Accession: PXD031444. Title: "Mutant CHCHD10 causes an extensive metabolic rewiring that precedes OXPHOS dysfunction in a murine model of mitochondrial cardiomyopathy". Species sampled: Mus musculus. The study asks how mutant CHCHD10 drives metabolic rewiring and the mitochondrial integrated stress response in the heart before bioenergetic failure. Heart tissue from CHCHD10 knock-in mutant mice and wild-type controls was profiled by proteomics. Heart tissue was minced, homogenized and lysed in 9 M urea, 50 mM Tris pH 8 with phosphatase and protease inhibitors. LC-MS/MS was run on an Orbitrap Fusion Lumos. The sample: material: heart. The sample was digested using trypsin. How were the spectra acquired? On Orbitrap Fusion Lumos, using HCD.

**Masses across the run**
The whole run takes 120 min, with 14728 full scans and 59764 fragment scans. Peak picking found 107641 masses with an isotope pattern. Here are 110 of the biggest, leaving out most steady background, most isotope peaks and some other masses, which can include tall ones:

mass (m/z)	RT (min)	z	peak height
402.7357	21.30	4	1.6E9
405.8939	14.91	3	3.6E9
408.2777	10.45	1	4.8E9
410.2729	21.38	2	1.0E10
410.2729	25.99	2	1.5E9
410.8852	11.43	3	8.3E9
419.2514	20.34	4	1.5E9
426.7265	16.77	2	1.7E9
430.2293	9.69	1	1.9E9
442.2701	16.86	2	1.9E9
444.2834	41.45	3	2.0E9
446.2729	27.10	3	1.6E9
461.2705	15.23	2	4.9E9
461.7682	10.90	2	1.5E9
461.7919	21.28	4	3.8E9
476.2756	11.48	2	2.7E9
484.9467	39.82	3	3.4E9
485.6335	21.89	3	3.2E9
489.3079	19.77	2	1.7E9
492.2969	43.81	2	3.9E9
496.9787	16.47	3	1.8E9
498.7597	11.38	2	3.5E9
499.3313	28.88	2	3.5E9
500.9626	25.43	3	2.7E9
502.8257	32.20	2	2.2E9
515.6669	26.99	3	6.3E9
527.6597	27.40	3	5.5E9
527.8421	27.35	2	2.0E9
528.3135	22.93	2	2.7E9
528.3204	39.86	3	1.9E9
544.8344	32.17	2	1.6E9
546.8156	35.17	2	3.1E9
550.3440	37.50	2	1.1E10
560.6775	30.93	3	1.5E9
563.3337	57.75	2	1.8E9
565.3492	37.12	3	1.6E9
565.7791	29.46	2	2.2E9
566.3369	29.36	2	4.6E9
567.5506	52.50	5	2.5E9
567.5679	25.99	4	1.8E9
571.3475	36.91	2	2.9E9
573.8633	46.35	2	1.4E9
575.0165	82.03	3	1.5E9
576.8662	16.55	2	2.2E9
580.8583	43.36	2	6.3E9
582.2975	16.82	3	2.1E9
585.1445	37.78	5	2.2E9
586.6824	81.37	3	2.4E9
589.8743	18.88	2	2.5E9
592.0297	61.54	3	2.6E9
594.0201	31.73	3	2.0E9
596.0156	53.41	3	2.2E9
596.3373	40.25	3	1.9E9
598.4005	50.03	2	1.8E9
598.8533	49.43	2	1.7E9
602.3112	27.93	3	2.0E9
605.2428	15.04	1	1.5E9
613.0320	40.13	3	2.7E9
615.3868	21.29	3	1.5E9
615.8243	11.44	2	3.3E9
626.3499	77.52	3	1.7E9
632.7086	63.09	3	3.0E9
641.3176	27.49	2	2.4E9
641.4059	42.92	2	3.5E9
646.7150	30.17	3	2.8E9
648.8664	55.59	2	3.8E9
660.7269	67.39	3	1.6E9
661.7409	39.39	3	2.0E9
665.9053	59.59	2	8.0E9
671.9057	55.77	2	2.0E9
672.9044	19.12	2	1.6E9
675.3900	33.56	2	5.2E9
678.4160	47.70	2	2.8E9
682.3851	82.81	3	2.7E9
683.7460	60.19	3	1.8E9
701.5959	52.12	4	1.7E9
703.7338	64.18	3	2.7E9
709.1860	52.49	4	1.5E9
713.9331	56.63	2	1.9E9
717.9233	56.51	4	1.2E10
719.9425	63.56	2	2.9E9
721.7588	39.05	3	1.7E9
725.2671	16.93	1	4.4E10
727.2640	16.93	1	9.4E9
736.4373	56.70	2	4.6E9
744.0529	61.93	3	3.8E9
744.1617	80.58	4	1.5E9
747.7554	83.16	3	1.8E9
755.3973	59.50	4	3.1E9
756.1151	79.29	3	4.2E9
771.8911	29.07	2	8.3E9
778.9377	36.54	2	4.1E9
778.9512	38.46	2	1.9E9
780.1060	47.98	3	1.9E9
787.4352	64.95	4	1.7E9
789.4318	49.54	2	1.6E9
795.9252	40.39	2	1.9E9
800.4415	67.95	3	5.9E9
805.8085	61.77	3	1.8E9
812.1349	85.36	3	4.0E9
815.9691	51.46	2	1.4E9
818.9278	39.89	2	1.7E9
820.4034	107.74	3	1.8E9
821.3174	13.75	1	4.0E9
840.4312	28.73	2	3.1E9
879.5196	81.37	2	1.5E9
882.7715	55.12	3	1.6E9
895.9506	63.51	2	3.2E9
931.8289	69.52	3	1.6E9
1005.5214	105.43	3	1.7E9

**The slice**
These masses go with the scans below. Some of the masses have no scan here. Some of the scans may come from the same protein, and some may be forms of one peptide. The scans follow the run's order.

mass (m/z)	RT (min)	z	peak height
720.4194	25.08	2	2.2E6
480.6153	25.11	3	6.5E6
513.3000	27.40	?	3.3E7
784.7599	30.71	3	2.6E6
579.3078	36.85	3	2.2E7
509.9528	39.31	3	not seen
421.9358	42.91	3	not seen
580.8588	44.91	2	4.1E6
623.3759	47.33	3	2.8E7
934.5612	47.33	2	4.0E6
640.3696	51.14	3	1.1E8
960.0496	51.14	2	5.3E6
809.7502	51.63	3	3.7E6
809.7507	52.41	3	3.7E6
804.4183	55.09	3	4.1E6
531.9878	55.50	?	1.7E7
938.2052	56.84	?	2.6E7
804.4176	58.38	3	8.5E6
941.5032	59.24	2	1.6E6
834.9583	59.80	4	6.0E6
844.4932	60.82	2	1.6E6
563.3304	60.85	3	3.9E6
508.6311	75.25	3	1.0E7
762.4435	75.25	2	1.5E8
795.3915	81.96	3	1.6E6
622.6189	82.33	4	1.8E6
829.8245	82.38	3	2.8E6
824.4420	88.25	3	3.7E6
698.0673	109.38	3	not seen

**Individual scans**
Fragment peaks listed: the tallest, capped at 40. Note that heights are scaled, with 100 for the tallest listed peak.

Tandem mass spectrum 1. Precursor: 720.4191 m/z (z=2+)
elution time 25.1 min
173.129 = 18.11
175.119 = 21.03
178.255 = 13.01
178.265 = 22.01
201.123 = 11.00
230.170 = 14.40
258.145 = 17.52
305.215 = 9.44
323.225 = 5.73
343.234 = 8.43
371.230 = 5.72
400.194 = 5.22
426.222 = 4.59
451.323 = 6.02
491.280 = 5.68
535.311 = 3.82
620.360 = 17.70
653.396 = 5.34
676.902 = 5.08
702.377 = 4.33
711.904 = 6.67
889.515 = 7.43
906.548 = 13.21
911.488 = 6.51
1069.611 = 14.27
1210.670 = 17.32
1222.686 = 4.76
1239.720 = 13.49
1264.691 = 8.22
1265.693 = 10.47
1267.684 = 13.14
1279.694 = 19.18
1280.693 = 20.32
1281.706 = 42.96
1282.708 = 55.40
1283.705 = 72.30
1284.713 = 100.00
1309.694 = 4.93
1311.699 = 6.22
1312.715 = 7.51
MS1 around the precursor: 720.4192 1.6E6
Ion assignments:
175.119 → y_1
906.548 → y_5
1069.611 → y_6
535.311 → y_6++
1239.720 → y_8
620.360 → y_8++
676.902 → y_9++
201.123 → b_2
258.145 → b_3
371.230 → b_4
400.194 → y_3-NH3
889.515 → y_5-NH3
1222.686 → y_8-NH3
173.129 → a_2
343.234 → a_4
711.904 → parent-NH3++
653.396 → internal-YGK[+304.2071]
305.215 → whole tag
Proposed peptide: SLGLYGK[+304.2071]NQR
Assignment confidence: 0.99
Source protein: Glutathione S-transferase P 1 (Gstp1, P19157) (or a close relative)

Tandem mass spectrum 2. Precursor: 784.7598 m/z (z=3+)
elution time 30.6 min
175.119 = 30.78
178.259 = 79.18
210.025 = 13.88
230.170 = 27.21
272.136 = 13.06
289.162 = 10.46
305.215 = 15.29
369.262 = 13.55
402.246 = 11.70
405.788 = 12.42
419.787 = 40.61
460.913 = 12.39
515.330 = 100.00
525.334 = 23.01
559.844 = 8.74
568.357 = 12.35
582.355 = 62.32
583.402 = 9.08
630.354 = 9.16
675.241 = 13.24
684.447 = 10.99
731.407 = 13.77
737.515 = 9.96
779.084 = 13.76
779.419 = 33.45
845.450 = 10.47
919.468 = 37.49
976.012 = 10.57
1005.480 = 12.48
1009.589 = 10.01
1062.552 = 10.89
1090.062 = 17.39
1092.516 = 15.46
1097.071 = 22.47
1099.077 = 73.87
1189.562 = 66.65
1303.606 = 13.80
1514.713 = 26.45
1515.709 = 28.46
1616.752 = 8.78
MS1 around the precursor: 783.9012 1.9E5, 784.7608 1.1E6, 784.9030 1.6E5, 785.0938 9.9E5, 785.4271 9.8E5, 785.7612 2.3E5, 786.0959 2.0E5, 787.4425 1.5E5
Ion assignments:
175.119 → y_1
289.162 → y_2
402.246 → y_3
515.330 → y_4
630.354 → y_5
731.407 → y_6
845.450 → y_7
1005.480 → y_8
1092.516 → y_9
1189.562 → y_10
1303.606 → y_11
1514.713 → y_13
737.515 → b_1
369.262 → b_1++
419.787 → b_2++
525.334 → b_4++
582.355 → b_5++
919.468 → b_11++
976.012 → b_12++
272.136 → y_2-NH3
779.084 → parent-NH3+++
675.241 → internal-PSC[+57.0215]NTD
305.215 → whole tag
779.419 → parent-NH3+++ M+1
1515.709 → y_13 M+1
Proposed peptide: [+304.2071]-K[+304.2071]TPNNPSC[+57.0215]NTDLINR
Assignment confidence: 0.99
Source protein: Voltage-dependent calcium channel subunit alpha-2/delta-1 (Cacna2d1, O08532)

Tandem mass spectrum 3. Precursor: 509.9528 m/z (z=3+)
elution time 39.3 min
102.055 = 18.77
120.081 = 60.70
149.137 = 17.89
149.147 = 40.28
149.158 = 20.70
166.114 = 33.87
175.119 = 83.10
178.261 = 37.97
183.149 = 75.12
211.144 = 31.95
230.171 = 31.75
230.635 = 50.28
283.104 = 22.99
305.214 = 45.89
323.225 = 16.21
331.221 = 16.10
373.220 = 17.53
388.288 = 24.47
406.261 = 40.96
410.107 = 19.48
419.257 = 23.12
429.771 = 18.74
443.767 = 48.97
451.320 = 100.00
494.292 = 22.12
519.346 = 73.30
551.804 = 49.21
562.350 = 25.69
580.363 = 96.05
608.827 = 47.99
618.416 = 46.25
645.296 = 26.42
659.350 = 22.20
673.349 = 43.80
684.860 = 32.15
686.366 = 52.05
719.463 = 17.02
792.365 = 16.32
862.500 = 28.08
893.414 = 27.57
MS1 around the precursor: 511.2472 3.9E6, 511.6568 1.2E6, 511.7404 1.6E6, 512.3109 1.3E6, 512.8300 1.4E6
Ion assignments:
175.119 → y_1
331.221 → y_2
166.114 → y_2++
230.635 → y_3++
406.261 → b_1
519.346 → b_2
618.416 → b_3
719.463 → b_4
645.296 → y_5-NH3
792.365 → y_6-NH3
893.414 → y_7-NH3
102.055 → immonium E
120.081 → immonium F
305.214 → whole tag
Proposed peptide: [+304.2071]-TLVTFSDERR
Assignment confidence: 0.99
Source protein: Insulin receptor (Insr, P15208)

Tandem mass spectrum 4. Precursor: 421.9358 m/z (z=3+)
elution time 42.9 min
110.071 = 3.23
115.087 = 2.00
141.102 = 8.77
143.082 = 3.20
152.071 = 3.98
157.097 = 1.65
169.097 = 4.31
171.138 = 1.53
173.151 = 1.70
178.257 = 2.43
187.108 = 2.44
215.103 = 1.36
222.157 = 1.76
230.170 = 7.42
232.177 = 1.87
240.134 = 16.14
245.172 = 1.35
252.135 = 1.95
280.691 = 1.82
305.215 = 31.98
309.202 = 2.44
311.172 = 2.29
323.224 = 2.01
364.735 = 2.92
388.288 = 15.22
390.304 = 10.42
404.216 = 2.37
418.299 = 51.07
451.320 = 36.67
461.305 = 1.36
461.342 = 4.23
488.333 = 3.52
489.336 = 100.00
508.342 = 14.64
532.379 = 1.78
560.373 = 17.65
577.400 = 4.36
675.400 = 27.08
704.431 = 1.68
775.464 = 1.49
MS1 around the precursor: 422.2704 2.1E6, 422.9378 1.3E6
Ion assignments:
451.320 → y_1
508.342 → y_2
704.431 → y_4
775.464 → y_5
418.299 → b_1
489.336 → b_2
560.373 → b_3
390.304 → a_1
461.342 → a_2
532.379 → a_3
115.087 → internal-AA-CO
143.082 → internal-AA
157.097 → internal-VG
305.215 → whole tag
Proposed peptide: [+304.2071]-LAAD[-18.0106]VGK[+304.2071]
Assignment confidence: 0.25
Source protein: ADP/ATP translocase 1 (Slc25a4, P48962) (or a close relative), if the peptide is right

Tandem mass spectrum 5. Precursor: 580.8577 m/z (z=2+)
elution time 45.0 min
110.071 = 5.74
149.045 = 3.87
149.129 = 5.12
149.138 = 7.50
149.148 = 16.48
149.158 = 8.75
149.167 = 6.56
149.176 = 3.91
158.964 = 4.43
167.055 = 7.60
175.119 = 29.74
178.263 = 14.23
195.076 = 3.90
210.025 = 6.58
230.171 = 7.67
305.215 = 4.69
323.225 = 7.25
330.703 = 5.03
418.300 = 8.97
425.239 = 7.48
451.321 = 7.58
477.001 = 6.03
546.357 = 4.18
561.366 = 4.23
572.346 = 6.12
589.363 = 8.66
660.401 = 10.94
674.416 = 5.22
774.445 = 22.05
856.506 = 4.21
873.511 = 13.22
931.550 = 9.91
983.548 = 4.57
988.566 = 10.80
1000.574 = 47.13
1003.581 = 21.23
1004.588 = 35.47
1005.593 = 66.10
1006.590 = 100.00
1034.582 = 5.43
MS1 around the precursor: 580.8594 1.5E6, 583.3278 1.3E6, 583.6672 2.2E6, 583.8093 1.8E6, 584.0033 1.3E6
Ion assignments:
175.119 → y_1
572.346 → y_5
589.363 → b_3
660.401 → b_4
774.445 → b_5
873.511 → b_6
561.366 → a_3
305.215 → whole tag
Proposed peptide: [+304.2071]-GNLANVIR
Assignment confidence: 0.99
Source protein: ADP/ATP translocase 1 (Slc25a4, P48962) (or a close relative)

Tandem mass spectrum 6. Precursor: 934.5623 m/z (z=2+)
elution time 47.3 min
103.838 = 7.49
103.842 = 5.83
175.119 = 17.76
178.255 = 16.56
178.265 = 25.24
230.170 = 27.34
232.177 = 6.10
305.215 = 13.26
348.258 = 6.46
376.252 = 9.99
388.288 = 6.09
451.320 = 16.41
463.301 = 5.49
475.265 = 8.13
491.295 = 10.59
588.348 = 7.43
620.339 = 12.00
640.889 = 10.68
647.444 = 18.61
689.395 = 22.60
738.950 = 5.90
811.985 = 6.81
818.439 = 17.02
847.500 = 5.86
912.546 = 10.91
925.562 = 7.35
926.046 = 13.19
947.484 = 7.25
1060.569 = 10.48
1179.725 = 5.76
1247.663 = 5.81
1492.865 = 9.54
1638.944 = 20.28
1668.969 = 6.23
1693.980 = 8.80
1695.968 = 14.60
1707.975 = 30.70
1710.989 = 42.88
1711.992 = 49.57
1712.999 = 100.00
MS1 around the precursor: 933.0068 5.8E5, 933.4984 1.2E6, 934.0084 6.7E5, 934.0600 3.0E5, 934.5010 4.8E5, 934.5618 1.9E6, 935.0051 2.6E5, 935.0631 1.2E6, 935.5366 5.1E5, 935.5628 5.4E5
Ion assignments:
175.119 → y_1
475.265 → y_4
588.348 → y_5
689.395 → y_6
818.439 → y_7
947.484 → y_8
1060.569 → y_9
1492.865 → y_10
376.252 → b_1
1179.725 → b_5
640.889 → b_6++
811.985 → b_9++
847.500 → b_10++
738.950 → b_8-H2O++
348.258 → a_1
925.562 → parent-H2O++
926.046 → parent-NH3++
305.215 → whole tag
Proposed peptide: [+304.2071]-AK[+304.2071]LEETITQAR
Assignment confidence: 0.99
Source protein: Voltage-dependent calcium channel subunit alpha-2/delta-1 (Cacna2d1, O08532)

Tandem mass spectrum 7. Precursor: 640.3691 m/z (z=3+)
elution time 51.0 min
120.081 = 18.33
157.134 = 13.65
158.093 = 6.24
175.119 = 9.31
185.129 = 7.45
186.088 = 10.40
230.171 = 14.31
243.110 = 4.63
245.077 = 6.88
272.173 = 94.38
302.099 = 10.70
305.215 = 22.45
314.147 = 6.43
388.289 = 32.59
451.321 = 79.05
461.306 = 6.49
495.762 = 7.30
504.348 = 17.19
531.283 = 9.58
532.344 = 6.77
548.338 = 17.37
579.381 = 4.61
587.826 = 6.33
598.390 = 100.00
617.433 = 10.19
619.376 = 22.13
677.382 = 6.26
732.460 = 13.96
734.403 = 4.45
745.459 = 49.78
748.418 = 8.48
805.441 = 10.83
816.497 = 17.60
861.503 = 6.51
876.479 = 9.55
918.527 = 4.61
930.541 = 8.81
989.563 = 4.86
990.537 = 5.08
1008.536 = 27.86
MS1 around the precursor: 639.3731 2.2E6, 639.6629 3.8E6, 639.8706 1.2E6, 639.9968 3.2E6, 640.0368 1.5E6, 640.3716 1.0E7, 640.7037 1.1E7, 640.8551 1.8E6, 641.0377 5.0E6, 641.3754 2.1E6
Ion assignments:
451.321 → y_1
598.390 → y_2
745.459 → y_3
816.497 → y_4
930.541 → y_5
185.129 → b_2
617.433 → b_3
732.460 → b_4
861.503 → b_5
918.527 → b_6
989.563 → b_7
587.826 → b_9++
157.134 → a_2
158.093 → internal-AN-CO
186.088 → internal-AN
243.110 → internal-GAN
245.077 → internal-DE
302.099 → internal-DEG
314.147 → internal-GANA
504.348 → internal-AK[+304.2071]
548.338 → internal-K[+304.2071]D
619.376 → internal-AK[+304.2071]D
677.382 → internal-K[+304.2071]DE
734.403 → internal-K[+304.2071]DEG
748.418 → internal-AK[+304.2071]DE
120.081 → immonium F
305.215 → whole tag
Proposed peptide: IAK[+304.2071]DEGANAFFK[+304.2071]
Assignment confidence: 0.99
Source protein: ADP/ATP translocase 1 (Slc25a4, P48962)

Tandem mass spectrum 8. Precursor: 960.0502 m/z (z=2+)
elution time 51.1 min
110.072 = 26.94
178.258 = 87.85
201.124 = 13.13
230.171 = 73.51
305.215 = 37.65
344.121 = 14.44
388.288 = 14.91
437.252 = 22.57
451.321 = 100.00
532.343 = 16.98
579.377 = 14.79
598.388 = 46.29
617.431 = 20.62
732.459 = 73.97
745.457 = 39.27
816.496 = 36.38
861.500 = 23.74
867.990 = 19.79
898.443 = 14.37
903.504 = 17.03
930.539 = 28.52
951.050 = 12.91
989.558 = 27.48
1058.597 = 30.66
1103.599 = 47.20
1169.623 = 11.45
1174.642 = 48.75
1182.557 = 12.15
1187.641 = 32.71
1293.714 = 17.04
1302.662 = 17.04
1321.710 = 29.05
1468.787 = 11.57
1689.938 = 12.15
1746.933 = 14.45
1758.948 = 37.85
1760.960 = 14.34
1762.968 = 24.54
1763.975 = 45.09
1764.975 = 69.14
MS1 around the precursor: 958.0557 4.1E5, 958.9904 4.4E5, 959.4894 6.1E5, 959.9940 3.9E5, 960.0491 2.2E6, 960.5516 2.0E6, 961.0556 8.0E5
The same neutral mass as scan 7, at another charge and at about the same time. The peaks in common include scan 7's b_4, b_5, b_7, y_1, y_2, y_3, y_4 and y_5.
Ion assignments:
451.321 → y_1
598.388 → y_2
745.457 → y_3
816.496 → y_4
930.539 → y_5
1058.597 → y_7
1187.641 → y_8
1302.662 → y_9
867.990 → y_10++
903.504 → y_11++
617.431 → b_3
732.459 → b_4
861.500 → b_5
989.558 → b_7
1103.599 → b_8
1174.642 → b_9
1321.710 → b_10
1468.787 → b_11
1169.623 → y_8-H2O
1293.714 → a_10
951.050 → parent-H2O++
305.215 → whole tag
Proposed peptide: IAK[+304.2071]DEGANAFFK[+304.2071]
Assignment confidence: 0.99
Source protein: ADP/ATP translocase 1 (Slc25a4, P48962)

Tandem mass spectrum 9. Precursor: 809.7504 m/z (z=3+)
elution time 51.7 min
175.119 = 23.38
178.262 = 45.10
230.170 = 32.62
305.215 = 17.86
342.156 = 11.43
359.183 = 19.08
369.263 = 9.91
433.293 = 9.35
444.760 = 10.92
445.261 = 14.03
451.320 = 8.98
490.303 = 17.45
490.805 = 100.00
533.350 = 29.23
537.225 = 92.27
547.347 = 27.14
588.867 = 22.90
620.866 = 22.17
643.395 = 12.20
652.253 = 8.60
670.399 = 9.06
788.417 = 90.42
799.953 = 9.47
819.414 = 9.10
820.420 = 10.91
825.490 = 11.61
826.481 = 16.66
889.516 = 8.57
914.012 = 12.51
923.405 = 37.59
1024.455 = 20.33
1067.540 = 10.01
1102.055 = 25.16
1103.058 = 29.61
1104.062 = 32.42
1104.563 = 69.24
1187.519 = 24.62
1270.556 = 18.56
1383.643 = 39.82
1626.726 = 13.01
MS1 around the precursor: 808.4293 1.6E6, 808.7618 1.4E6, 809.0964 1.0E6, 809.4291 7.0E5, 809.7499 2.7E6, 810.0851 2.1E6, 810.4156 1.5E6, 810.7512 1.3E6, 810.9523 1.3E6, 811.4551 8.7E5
Ion assignments:
175.119 → y_1
537.225 → y_3
652.253 → y_4
923.405 → y_7
1024.455 → y_8
1187.519 → y_9
369.263 → b_1++
433.293 → b_3++
490.805 → b_4++
547.347 → b_5++
620.866 → b_6++
359.183 → y_2-H2O
1270.556 → y_10-CH4SO
1383.643 → y_11-CH4SO
1626.726 → y_14-CH4SO
788.417 → parent-CH4SO+++
305.215 → whole tag
Proposed peptide: [+304.2071]-K[+304.2071]GADIM[+15.9949]YTGTLDC[+57.0215]W[+15.9949]R
Assignment confidence: 0.90
Source protein: ADP/ATP translocase 1 (Slc25a4, P48962)

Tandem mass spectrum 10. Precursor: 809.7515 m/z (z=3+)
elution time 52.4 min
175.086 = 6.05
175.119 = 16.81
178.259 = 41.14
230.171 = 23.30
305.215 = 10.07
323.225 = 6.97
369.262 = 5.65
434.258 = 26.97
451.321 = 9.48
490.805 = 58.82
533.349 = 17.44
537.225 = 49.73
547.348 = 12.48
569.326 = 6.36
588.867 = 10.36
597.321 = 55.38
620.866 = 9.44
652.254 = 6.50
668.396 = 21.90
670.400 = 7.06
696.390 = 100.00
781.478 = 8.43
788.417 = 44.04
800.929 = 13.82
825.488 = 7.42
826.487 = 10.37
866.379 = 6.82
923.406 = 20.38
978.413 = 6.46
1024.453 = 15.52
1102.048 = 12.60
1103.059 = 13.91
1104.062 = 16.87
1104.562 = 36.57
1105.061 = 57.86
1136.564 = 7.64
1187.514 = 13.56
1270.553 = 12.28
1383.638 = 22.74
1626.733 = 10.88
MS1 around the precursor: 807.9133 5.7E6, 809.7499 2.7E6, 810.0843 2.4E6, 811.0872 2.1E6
Same precursor as scan 9. The peaks in common include that scan's b_5++, b_6++, y_1, y_3, y_4, y_7, y_8 and y_9.
Ion assignments:
175.119 → y_1
537.225 → y_3
652.254 → y_4
866.379 → y_6
923.406 → y_7
1024.453 → y_8
1187.514 → y_9
369.262 → b_1++
490.805 → b_4++
547.348 → b_5++
620.866 → b_6++
1270.553 → y_10-CH4SO
1383.638 → y_11-CH4SO
1626.733 → y_14-CH4SO
788.417 → parent-CH4SO+++
305.215 → whole tag
Proposed peptide: [+304.2071]-K[+304.2071]GADIM[+15.9949]YTGTLDC[+57.0215]W[+15.9949]R
Assignment confidence: 0.90
Source protein: ADP/ATP translocase 1 (Slc25a4, P48962)

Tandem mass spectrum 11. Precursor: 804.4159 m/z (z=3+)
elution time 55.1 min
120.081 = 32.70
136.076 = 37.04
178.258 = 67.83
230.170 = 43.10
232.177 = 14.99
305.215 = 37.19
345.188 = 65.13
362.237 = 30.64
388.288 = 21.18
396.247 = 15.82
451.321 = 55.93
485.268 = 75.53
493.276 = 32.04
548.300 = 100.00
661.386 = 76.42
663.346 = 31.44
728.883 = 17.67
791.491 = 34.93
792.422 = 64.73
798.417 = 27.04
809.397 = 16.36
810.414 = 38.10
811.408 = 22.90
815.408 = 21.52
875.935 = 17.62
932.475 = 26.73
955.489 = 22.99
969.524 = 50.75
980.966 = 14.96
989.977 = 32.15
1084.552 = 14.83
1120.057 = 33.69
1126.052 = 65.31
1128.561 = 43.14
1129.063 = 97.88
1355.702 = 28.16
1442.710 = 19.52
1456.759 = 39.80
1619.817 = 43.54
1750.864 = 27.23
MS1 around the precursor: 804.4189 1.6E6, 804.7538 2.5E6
Ion assignments:
451.321 → y_1
969.524 → y_4
485.268 → y_4++
1084.552 → y_5
1355.702 → y_8
1456.759 → y_9
728.883 → y_9++
1619.817 → y_10
810.414 → y_10++
1750.864 → y_11
875.935 → y_11++
932.475 → y_12++
989.977 → y_13++
362.237 → b_1
548.300 → b_3
661.386 → b_4
792.422 → b_5
955.489 → b_6
1442.710 → b_11
980.966 → b_14++
791.491 → y_3-H2O
798.417 → parent-H2O+++
136.076 → immonium Y
305.215 → whole tag
Proposed peptide: [+304.2071]-GADIMYTGTLDC[+57.0215]W[+15.9949]RK[+304.2071]
Assignment confidence: 0.75
Source protein: ADP/ATP translocase 1 (Slc25a4, P48962), if the peptide is right

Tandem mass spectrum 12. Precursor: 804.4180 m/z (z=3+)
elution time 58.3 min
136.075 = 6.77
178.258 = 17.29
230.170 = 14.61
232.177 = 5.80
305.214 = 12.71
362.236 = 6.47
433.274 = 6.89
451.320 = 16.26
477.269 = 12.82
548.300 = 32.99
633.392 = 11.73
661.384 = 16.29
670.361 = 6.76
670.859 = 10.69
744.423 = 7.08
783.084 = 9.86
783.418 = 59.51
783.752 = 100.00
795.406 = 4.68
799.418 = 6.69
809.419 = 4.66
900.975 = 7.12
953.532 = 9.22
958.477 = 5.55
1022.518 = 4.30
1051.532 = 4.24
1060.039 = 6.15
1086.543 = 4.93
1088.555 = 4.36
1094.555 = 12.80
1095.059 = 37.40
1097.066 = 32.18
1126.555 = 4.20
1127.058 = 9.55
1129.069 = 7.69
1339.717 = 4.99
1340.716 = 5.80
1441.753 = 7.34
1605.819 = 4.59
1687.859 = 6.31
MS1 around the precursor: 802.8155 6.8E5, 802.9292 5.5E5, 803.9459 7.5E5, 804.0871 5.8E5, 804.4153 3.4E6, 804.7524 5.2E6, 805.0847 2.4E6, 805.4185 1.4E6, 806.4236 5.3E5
Ion assignments:
451.320 → y_1
953.532 → y_4
477.269 → y_4++
1339.717 → y_8
670.361 → y_8++
362.236 → b_1
433.274 → b_2
548.300 → b_3
661.384 → b_4
1051.532 → y_5-NH3
744.423 → b_5-CH4SO
633.392 → a_4
783.084 → parent-CH4SO+++
136.075 → immonium Y
305.214 → whole tag
670.859 → y_8++ M+1
1340.716 → y_8 M+1
Proposed peptide: [+304.2071]-GADIM[+15.9949]YTGTLDC[+57.0215]WRK[+304.2071]
Assignment confidence: 0.99
Source protein: ADP/ATP translocase 1 (Slc25a4, P48962)

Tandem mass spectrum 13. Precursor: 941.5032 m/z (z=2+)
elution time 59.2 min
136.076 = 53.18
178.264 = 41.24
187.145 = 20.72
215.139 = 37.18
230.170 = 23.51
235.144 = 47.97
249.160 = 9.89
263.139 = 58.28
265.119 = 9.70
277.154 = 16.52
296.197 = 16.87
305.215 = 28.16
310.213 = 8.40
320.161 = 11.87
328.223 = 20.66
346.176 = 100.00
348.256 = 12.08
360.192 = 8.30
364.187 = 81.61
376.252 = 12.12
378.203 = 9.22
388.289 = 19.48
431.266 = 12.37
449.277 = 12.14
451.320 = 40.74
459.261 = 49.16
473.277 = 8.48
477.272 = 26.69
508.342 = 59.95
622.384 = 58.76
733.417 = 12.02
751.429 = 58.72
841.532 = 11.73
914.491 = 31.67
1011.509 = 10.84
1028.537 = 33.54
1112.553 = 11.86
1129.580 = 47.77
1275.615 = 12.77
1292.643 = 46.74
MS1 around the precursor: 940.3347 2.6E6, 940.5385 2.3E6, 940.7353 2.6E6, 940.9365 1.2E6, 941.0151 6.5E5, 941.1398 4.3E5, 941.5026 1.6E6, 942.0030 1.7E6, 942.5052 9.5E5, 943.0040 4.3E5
Ion assignments:
451.320 → y_1
508.342 → y_2
622.384 → y_3
751.429 → y_4
914.491 → y_5
1028.537 → y_6
1129.580 → y_7
1292.643 → y_8
263.139 → b_2
364.187 → b_3
477.272 → b_4
733.417 → y_4-H2O
1011.509 → y_6-NH3
1112.553 → y_7-NH3
1275.615 → y_8-NH3
346.176 → b_3-H2O
459.261 → b_4-H2O
235.144 → a_2
449.277 → a_4
187.145 → internal-TL-CO
215.139 → internal-TL
249.160 → internal-IY-CO
265.119 → internal-YT
277.154 → internal-IY
310.213 → internal-TLI-H2O
328.223 → internal-TLI
360.192 → internal-IYT-H2O
378.203 → internal-IYT
136.076 → immonium Y
305.215 → whole tag
Proposed peptide: YVTLIYTNYENGK[+304.2071]
Assignment confidence: 0.99
Source protein: Glutathione S-transferase P 1 (Gstp1, P19157)

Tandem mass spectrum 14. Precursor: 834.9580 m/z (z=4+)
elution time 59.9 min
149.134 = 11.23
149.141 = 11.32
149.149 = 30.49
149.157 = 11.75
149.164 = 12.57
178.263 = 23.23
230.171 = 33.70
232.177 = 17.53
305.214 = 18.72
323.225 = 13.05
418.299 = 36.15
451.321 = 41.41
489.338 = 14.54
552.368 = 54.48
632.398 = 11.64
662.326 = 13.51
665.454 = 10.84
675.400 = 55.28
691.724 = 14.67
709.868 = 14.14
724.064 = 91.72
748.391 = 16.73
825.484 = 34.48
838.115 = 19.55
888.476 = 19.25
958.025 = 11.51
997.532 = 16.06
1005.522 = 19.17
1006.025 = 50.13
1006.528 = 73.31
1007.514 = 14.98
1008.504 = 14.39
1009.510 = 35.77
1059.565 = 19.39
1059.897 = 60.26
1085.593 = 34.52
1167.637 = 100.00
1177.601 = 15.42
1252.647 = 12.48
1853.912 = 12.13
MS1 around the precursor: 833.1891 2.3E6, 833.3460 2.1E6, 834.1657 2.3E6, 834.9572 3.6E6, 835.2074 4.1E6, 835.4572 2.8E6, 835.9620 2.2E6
Ion assignments:
451.321 → y_1
552.368 → y_2
665.454 → y_3
825.484 → y_4
997.532 → y_6
1167.637 → y_8
418.299 → b_1
489.338 → b_2
675.400 → b_4
632.398 → b_7++
1085.593 → b_15++
724.064 → b_15+++
838.115 → b_19+++
305.214 → whole tag
Proposed peptide: [+304.2071]-LAADVGK[+304.2071]GSSQREFN[+0.9840]GLGDC[+57.0215]LTK[+304.2071]
Assignment confidence: 0.80
Source protein: ADP/ATP translocase 1 (Slc25a4, P48962), if the peptide is right

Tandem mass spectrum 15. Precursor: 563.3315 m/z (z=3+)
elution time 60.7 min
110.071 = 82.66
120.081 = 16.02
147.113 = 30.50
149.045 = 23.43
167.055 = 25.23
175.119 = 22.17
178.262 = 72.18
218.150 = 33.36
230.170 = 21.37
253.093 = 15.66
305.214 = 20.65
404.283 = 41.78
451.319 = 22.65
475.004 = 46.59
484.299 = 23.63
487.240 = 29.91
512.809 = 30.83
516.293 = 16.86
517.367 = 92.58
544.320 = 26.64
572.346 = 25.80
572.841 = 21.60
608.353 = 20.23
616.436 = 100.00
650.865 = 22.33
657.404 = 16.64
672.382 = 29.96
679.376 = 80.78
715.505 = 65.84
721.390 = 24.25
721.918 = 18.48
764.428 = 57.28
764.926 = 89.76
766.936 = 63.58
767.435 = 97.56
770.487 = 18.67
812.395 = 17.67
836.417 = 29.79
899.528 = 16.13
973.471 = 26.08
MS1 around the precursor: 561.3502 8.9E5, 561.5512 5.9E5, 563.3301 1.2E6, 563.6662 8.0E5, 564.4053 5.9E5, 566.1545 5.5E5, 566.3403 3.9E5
Ion assignments:
175.119 → y_1
544.320 → y_5
657.404 → y_6
770.487 → y_7
899.528 → y_8
516.293 → b_6++
572.841 → b_7++
608.353 → b_8++
672.382 → b_9++
572.346 → b_2-NH3
305.214 → whole tag
Proposed peptide: [+304.2071]-QRAEELLAQLGR
Assignment confidence: 0.90
Source protein: Myosin-14 (Myh14, Q6URW6)

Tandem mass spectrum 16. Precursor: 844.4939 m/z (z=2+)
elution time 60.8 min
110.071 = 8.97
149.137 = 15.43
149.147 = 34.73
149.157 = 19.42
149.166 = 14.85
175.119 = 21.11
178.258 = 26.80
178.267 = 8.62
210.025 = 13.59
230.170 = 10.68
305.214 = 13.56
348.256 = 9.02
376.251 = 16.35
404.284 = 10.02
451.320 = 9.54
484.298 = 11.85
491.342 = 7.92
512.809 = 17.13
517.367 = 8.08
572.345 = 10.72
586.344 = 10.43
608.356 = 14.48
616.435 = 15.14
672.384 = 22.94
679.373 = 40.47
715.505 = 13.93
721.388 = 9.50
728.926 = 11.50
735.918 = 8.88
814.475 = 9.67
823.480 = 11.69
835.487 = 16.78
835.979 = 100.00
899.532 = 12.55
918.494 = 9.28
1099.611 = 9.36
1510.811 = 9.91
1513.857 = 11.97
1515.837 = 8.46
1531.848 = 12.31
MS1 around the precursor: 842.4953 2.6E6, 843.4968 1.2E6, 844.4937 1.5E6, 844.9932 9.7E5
The same neutral mass as scan 15, in a different charge state and at about the same time. Recurring here: scan 15's b_8++, b_9++, y_1 and y_8.
Ion assignments:
175.119 → y_1
899.532 → y_8
1099.611 → y_10
918.494 → b_5
608.356 → b_8++
672.384 → b_9++
728.926 → b_10++
1513.857 → b_11
572.345 → b_2-NH3
835.487 → parent-H2O++
835.979 → parent-NH3++
305.214 → whole tag
Proposed peptide: [+304.2071]-QRAEELLAQLGR
Assignment confidence: 0.99
Source protein: Myosin-14 (Myh14, Q6URW6)

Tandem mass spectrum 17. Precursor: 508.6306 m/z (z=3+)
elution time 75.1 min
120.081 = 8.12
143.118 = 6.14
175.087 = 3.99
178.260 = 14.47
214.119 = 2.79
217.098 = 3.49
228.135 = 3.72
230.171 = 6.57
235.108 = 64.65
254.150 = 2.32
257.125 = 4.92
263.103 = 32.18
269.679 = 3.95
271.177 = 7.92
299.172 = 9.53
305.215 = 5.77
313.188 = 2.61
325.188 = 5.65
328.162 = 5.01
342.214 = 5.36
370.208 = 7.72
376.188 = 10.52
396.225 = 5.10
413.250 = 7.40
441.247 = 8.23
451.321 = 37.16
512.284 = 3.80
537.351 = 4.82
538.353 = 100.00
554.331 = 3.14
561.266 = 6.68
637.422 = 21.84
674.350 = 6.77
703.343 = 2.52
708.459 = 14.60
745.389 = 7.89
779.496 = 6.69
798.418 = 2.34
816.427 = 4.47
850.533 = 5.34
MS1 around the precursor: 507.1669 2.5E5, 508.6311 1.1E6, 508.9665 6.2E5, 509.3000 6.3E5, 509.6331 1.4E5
Ion assignments:
451.321 → y_1
538.353 → y_2
269.679 → y_2++
637.422 → y_3
708.459 → y_4
779.496 → y_5
850.533 → y_6
263.103 → b_2
376.188 → b_3
561.266 → b_6
674.350 → b_7
745.389 → b_8
816.427 → b_9
798.418 → b_9-H2O
235.108 → a_2
214.119 → internal-AAA
228.135 → internal-GGI
299.172 → internal-LAGG
313.188 → internal-GIAA
120.081 → immonium F
305.215 → whole tag
Proposed peptide: DFLAGGIAAAVSK[+304.2071]
Assignment confidence: 0.99
Source protein: ADP/ATP translocase 1 (Slc25a4, P48962)

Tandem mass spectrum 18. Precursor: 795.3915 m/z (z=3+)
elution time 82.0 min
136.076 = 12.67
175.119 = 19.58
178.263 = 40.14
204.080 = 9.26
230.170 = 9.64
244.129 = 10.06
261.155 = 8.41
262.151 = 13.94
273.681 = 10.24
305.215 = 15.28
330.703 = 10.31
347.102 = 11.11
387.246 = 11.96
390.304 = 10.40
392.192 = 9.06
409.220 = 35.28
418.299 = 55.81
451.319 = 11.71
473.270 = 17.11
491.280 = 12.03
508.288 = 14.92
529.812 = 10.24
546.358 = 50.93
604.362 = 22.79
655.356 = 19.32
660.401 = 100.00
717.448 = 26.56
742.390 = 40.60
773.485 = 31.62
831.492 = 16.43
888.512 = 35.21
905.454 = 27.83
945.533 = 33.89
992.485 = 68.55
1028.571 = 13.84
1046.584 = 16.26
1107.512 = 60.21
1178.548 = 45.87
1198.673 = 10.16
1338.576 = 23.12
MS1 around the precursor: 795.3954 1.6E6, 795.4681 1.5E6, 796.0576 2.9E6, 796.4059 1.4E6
Ion assignments:
175.119 → y_1
262.151 → y_2
409.220 → y_3
508.288 → y_4
655.356 → y_5
742.390 → y_6
905.454 → y_7
992.485 → y_8
1107.512 → y_9
1178.548 → y_10
1338.576 → y_11
418.299 → b_1
546.358 → b_2
660.401 → b_3
773.485 → b_4
888.512 → b_5
945.533 → b_6
1046.584 → b_7
392.192 → y_3-NH3
1028.571 → b_7-H2O
390.304 → a_1
347.102 → internal-C[+57.0215]AD
136.076 → immonium Y
305.215 → whole tag
Proposed peptide: [+304.2071]-LQNLDGTC[+57.0215]ADSYSFVFSR
Assignment confidence: 0.99
Source protein: Retinol-binding protein 4 (Rbp4, Q00724)

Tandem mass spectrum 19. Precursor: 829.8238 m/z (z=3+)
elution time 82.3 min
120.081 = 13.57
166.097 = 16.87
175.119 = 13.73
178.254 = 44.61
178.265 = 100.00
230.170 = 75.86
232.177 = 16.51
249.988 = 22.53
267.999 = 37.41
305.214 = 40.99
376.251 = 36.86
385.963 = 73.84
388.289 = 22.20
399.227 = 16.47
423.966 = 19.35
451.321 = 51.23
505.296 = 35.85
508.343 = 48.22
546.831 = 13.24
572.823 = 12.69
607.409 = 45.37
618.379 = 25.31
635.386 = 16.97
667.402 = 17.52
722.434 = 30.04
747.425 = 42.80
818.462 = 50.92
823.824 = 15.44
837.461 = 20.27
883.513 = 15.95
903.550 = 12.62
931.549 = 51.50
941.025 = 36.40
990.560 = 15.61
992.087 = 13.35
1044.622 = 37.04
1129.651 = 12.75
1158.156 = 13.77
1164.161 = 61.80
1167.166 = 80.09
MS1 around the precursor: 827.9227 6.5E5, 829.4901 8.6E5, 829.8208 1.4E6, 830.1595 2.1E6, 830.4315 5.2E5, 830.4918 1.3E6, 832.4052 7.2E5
Ion assignments:
451.321 → y_1
508.343 → y_2
607.409 → y_3
722.434 → y_4
837.461 → y_5
635.386 → y_6++
992.087 → y_13++
376.251 → b_1
505.296 → b_2
618.379 → b_3
747.425 → b_4
818.462 → b_5
931.549 → b_6
1044.622 → b_7
883.513 → b_11++
941.025 → b_12++
990.560 → b_13++
903.550 → a_6
823.824 → parent-H2O+++
305.214 → whole tag
Proposed peptide: [+304.2071]-AELEALLSSK[+304.2071]DDVGK[+304.2071]
Assignment confidence: 0.99
Source protein: Myosin-14 (Myh14, Q6URW6)

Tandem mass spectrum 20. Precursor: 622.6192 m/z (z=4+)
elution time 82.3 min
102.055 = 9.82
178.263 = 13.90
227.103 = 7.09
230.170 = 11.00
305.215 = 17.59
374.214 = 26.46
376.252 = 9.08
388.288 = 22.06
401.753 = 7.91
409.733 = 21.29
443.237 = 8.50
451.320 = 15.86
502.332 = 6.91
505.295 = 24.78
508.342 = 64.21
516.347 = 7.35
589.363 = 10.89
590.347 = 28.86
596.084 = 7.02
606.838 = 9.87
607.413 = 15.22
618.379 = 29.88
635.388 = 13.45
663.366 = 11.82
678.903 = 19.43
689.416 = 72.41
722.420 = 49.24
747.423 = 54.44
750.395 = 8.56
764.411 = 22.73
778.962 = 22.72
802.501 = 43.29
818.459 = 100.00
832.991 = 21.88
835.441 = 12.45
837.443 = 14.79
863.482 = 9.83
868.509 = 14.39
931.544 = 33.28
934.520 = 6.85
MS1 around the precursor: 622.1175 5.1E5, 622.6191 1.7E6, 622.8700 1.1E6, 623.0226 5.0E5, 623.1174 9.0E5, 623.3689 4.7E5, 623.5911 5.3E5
Same neutral mass as scan 19, in a different charge state and at about the same time. The peaks in common include that scan's b_3, b_4, b_5, b_6, y_1, y_2, y_3 and y_6++.
Ion assignments:
451.320 → y_1
508.342 → y_2
607.413 → y_3
635.388 → y_6++
678.903 → y_7++
722.420 → y_8++
778.962 → y_9++
376.252 → b_1
505.295 → b_2
618.379 → b_3
747.423 → b_4
818.459 → b_5
931.544 → b_6
663.366 → internal-K[+304.2071]DD
750.395 → internal-SK[+304.2071]DD
102.055 → immonium E
305.215 → whole tag
Proposed peptide: [+304.2071]-AELEALLSSK[+304.2071]DDVGK[+304.2071]
Assignment confidence: 0.99
Source protein: Myosin-14 (Myh14, Q6URW6)

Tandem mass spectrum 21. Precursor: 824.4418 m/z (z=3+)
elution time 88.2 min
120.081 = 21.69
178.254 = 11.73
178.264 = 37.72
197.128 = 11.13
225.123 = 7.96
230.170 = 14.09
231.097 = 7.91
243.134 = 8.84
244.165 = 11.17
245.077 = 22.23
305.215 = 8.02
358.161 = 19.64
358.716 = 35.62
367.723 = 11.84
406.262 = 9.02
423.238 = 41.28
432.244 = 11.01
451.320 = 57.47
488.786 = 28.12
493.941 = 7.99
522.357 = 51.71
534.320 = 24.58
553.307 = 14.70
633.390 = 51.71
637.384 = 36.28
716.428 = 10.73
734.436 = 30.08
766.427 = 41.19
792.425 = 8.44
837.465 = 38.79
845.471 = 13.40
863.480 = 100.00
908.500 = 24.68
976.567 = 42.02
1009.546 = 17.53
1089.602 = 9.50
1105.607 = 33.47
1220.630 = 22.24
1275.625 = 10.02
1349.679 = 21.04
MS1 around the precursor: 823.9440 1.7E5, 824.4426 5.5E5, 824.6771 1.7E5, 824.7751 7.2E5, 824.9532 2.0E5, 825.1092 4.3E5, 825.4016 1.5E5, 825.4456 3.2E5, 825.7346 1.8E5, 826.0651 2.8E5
Ion assignments:
451.320 → y_1
522.357 → y_2
637.384 → y_3
766.427 → y_4
837.465 → y_5
908.500 → y_6
1009.546 → y_7
406.262 → b_1
534.320 → b_2
633.390 → b_3
734.436 → b_4
863.480 → b_5
976.567 → b_6
1105.607 → b_7
1220.630 → b_8
1349.679 → b_9
553.307 → y_8-NH3++
716.428 → b_4-H2O
845.471 → b_5-H2O
225.123 → internal-EL-H2O
231.097 → internal-TE
243.134 → internal-EL
245.077 → internal-ED
358.161 → internal-LED
305.215 → whole tag
Proposed peptide: [+304.2071]-TQVTELEDELTAAEDAK[+304.2071]
Assignment confidence: 0.99
Source protein: Myosin-14 (Myh14, Q6URW6)

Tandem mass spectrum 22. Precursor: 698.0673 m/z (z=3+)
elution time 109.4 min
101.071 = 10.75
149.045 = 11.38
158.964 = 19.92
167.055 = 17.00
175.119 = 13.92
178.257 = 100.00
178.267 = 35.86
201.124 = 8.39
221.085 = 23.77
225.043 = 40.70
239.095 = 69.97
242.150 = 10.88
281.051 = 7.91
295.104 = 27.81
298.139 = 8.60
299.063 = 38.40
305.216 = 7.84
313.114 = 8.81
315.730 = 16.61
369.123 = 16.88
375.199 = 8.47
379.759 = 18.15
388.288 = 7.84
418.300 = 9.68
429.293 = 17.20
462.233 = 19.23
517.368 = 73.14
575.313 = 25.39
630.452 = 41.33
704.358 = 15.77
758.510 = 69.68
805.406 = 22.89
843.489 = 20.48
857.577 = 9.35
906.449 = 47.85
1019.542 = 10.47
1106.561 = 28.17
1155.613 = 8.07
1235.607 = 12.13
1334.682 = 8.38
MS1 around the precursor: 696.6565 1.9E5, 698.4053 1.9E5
Ion assignments:
175.119 → y_1
375.199 → y_3
462.233 → y_4
575.313 → y_5
704.358 → y_6
805.406 → y_7
906.449 → y_8
1019.542 → y_9
1106.561 → y_10
1235.607 → y_11
1334.682 → y_12
418.300 → b_1
517.368 → b_2
630.452 → b_3
758.510 → b_4
857.577 → b_5
201.124 → internal-SL
242.150 → internal-LQ
101.071 → immonium Q
305.216 → whole tag
Proposed peptide: [+304.2071]-LVLQVESLTTELSAER
Assignment confidence: 0.99
Source protein: Myosin-14 (Myh14, Q6URW6)

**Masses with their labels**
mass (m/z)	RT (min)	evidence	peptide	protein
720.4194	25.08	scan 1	SLGLYGK[+304.2071]NQR	Gstp1 (or a close relative)
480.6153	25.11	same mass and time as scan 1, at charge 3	SLGLYGK[+304.2071]NQR	Gstp1 (or a close relative)
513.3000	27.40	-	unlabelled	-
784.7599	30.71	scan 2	[+304.2071]-K[+304.2071]TPNNPSC[+57.0215]NTDLINR	Cacna2d1
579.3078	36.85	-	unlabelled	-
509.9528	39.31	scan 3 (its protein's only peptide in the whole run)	[+304.2071]-TLVTFSDERR	Insr (rests on one peptide)
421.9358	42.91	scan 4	[+304.2071]-LAAD[-18.0106]VGK[+304.2071] (only a guess)	Slc25a4 (or a close relative), if the peptide is right
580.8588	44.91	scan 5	[+304.2071]-GNLANVIR	Slc25a4 (or a close relative)
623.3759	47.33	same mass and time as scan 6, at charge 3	[+304.2071]-AK[+304.2071]LEETITQAR	Cacna2d1
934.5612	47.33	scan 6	[+304.2071]-AK[+304.2071]LEETITQAR	Cacna2d1
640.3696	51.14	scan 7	IAK[+304.2071]DEGANAFFK[+304.2071]	Slc25a4
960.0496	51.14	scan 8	IAK[+304.2071]DEGANAFFK[+304.2071]	Slc25a4
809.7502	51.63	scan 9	[+304.2071]-K[+304.2071]GADIM[+15.9949]YTGTLDC[+57.0215]W[+15.9949]R	Slc25a4
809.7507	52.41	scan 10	[+304.2071]-K[+304.2071]GADIM[+15.9949]YTGTLDC[+57.0215]W[+15.9949]R	Slc25a4
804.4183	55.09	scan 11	[+304.2071]-GADIMYTGTLDC[+57.0215]W[+15.9949]RK[+304.2071] (uncertain)	Slc25a4, if the peptide is right
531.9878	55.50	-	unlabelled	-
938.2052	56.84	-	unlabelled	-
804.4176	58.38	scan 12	[+304.2071]-GADIM[+15.9949]YTGTLDC[+57.0215]WRK[+304.2071]	Slc25a4
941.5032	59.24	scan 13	YVTLIYTNYENGK[+304.2071]	Gstp1
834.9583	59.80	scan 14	[+304.2071]-LAADVGK[+304.2071]GSSQREFN[+0.9840]GLGDC[+57.0215]LTK[+304.2071] (uncertain)	Slc25a4, if the peptide is right
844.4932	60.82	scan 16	[+304.2071]-QRAEELLAQLGR	Myh14
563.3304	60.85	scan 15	[+304.2071]-QRAEELLAQLGR	Myh14
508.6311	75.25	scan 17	DFLAGGIAAAVSK[+304.2071]	Slc25a4
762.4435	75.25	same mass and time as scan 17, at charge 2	DFLAGGIAAAVSK[+304.2071]	Slc25a4
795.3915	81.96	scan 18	[+304.2071]-LQNLDGTC[+57.0215]ADSYSFVFSR	Rbp4
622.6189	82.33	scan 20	[+304.2071]-AELEALLSSK[+304.2071]DDVGK[+304.2071]	Myh14
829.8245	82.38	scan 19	[+304.2071]-AELEALLSSK[+304.2071]DDVGK[+304.2071]	Myh14
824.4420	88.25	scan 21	[+304.2071]-TQVTELEDELTAAEDAK[+304.2071]	Myh14
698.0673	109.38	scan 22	[+304.2071]-LVLQVESLTTELSAER	Myh14

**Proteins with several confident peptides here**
- Scans 1 and 13: 2 peptides of Glutathione S-transferase P 1 (Gstp1, P19157). These scans cover residues 76-85 and 104-116 of its 210 residues. 1 of the peptides could also come from a close relative.
- Scans 2 and 6: 2 peptides of Voltage-dependent calcium channel subunit alpha-2/delta-1 (Cacna2d1, O08532). These scans cover residues 633-643 and 690-704 of its 1103 residues.
- Scans 5, 7, 8, 9, 10, 12 and 17: 5 peptides of ADP/ATP translocase 1 (Slc25a4, P48962). These scans cover residues 11-23, 73-80 and 245-272 of its 298 residues. 1 of the peptides could also come from a close relative. Scans 4, 11 and 14 may belong here too.
- Scans 15, 16, 19, 20, 21 and 22: 4 peptides of Myosin-14 (Myh14, Q6URW6). These scans cover residues 1097-1108, 1532-1546, 1567-1583 and 1783-1798 of its 2000 residues.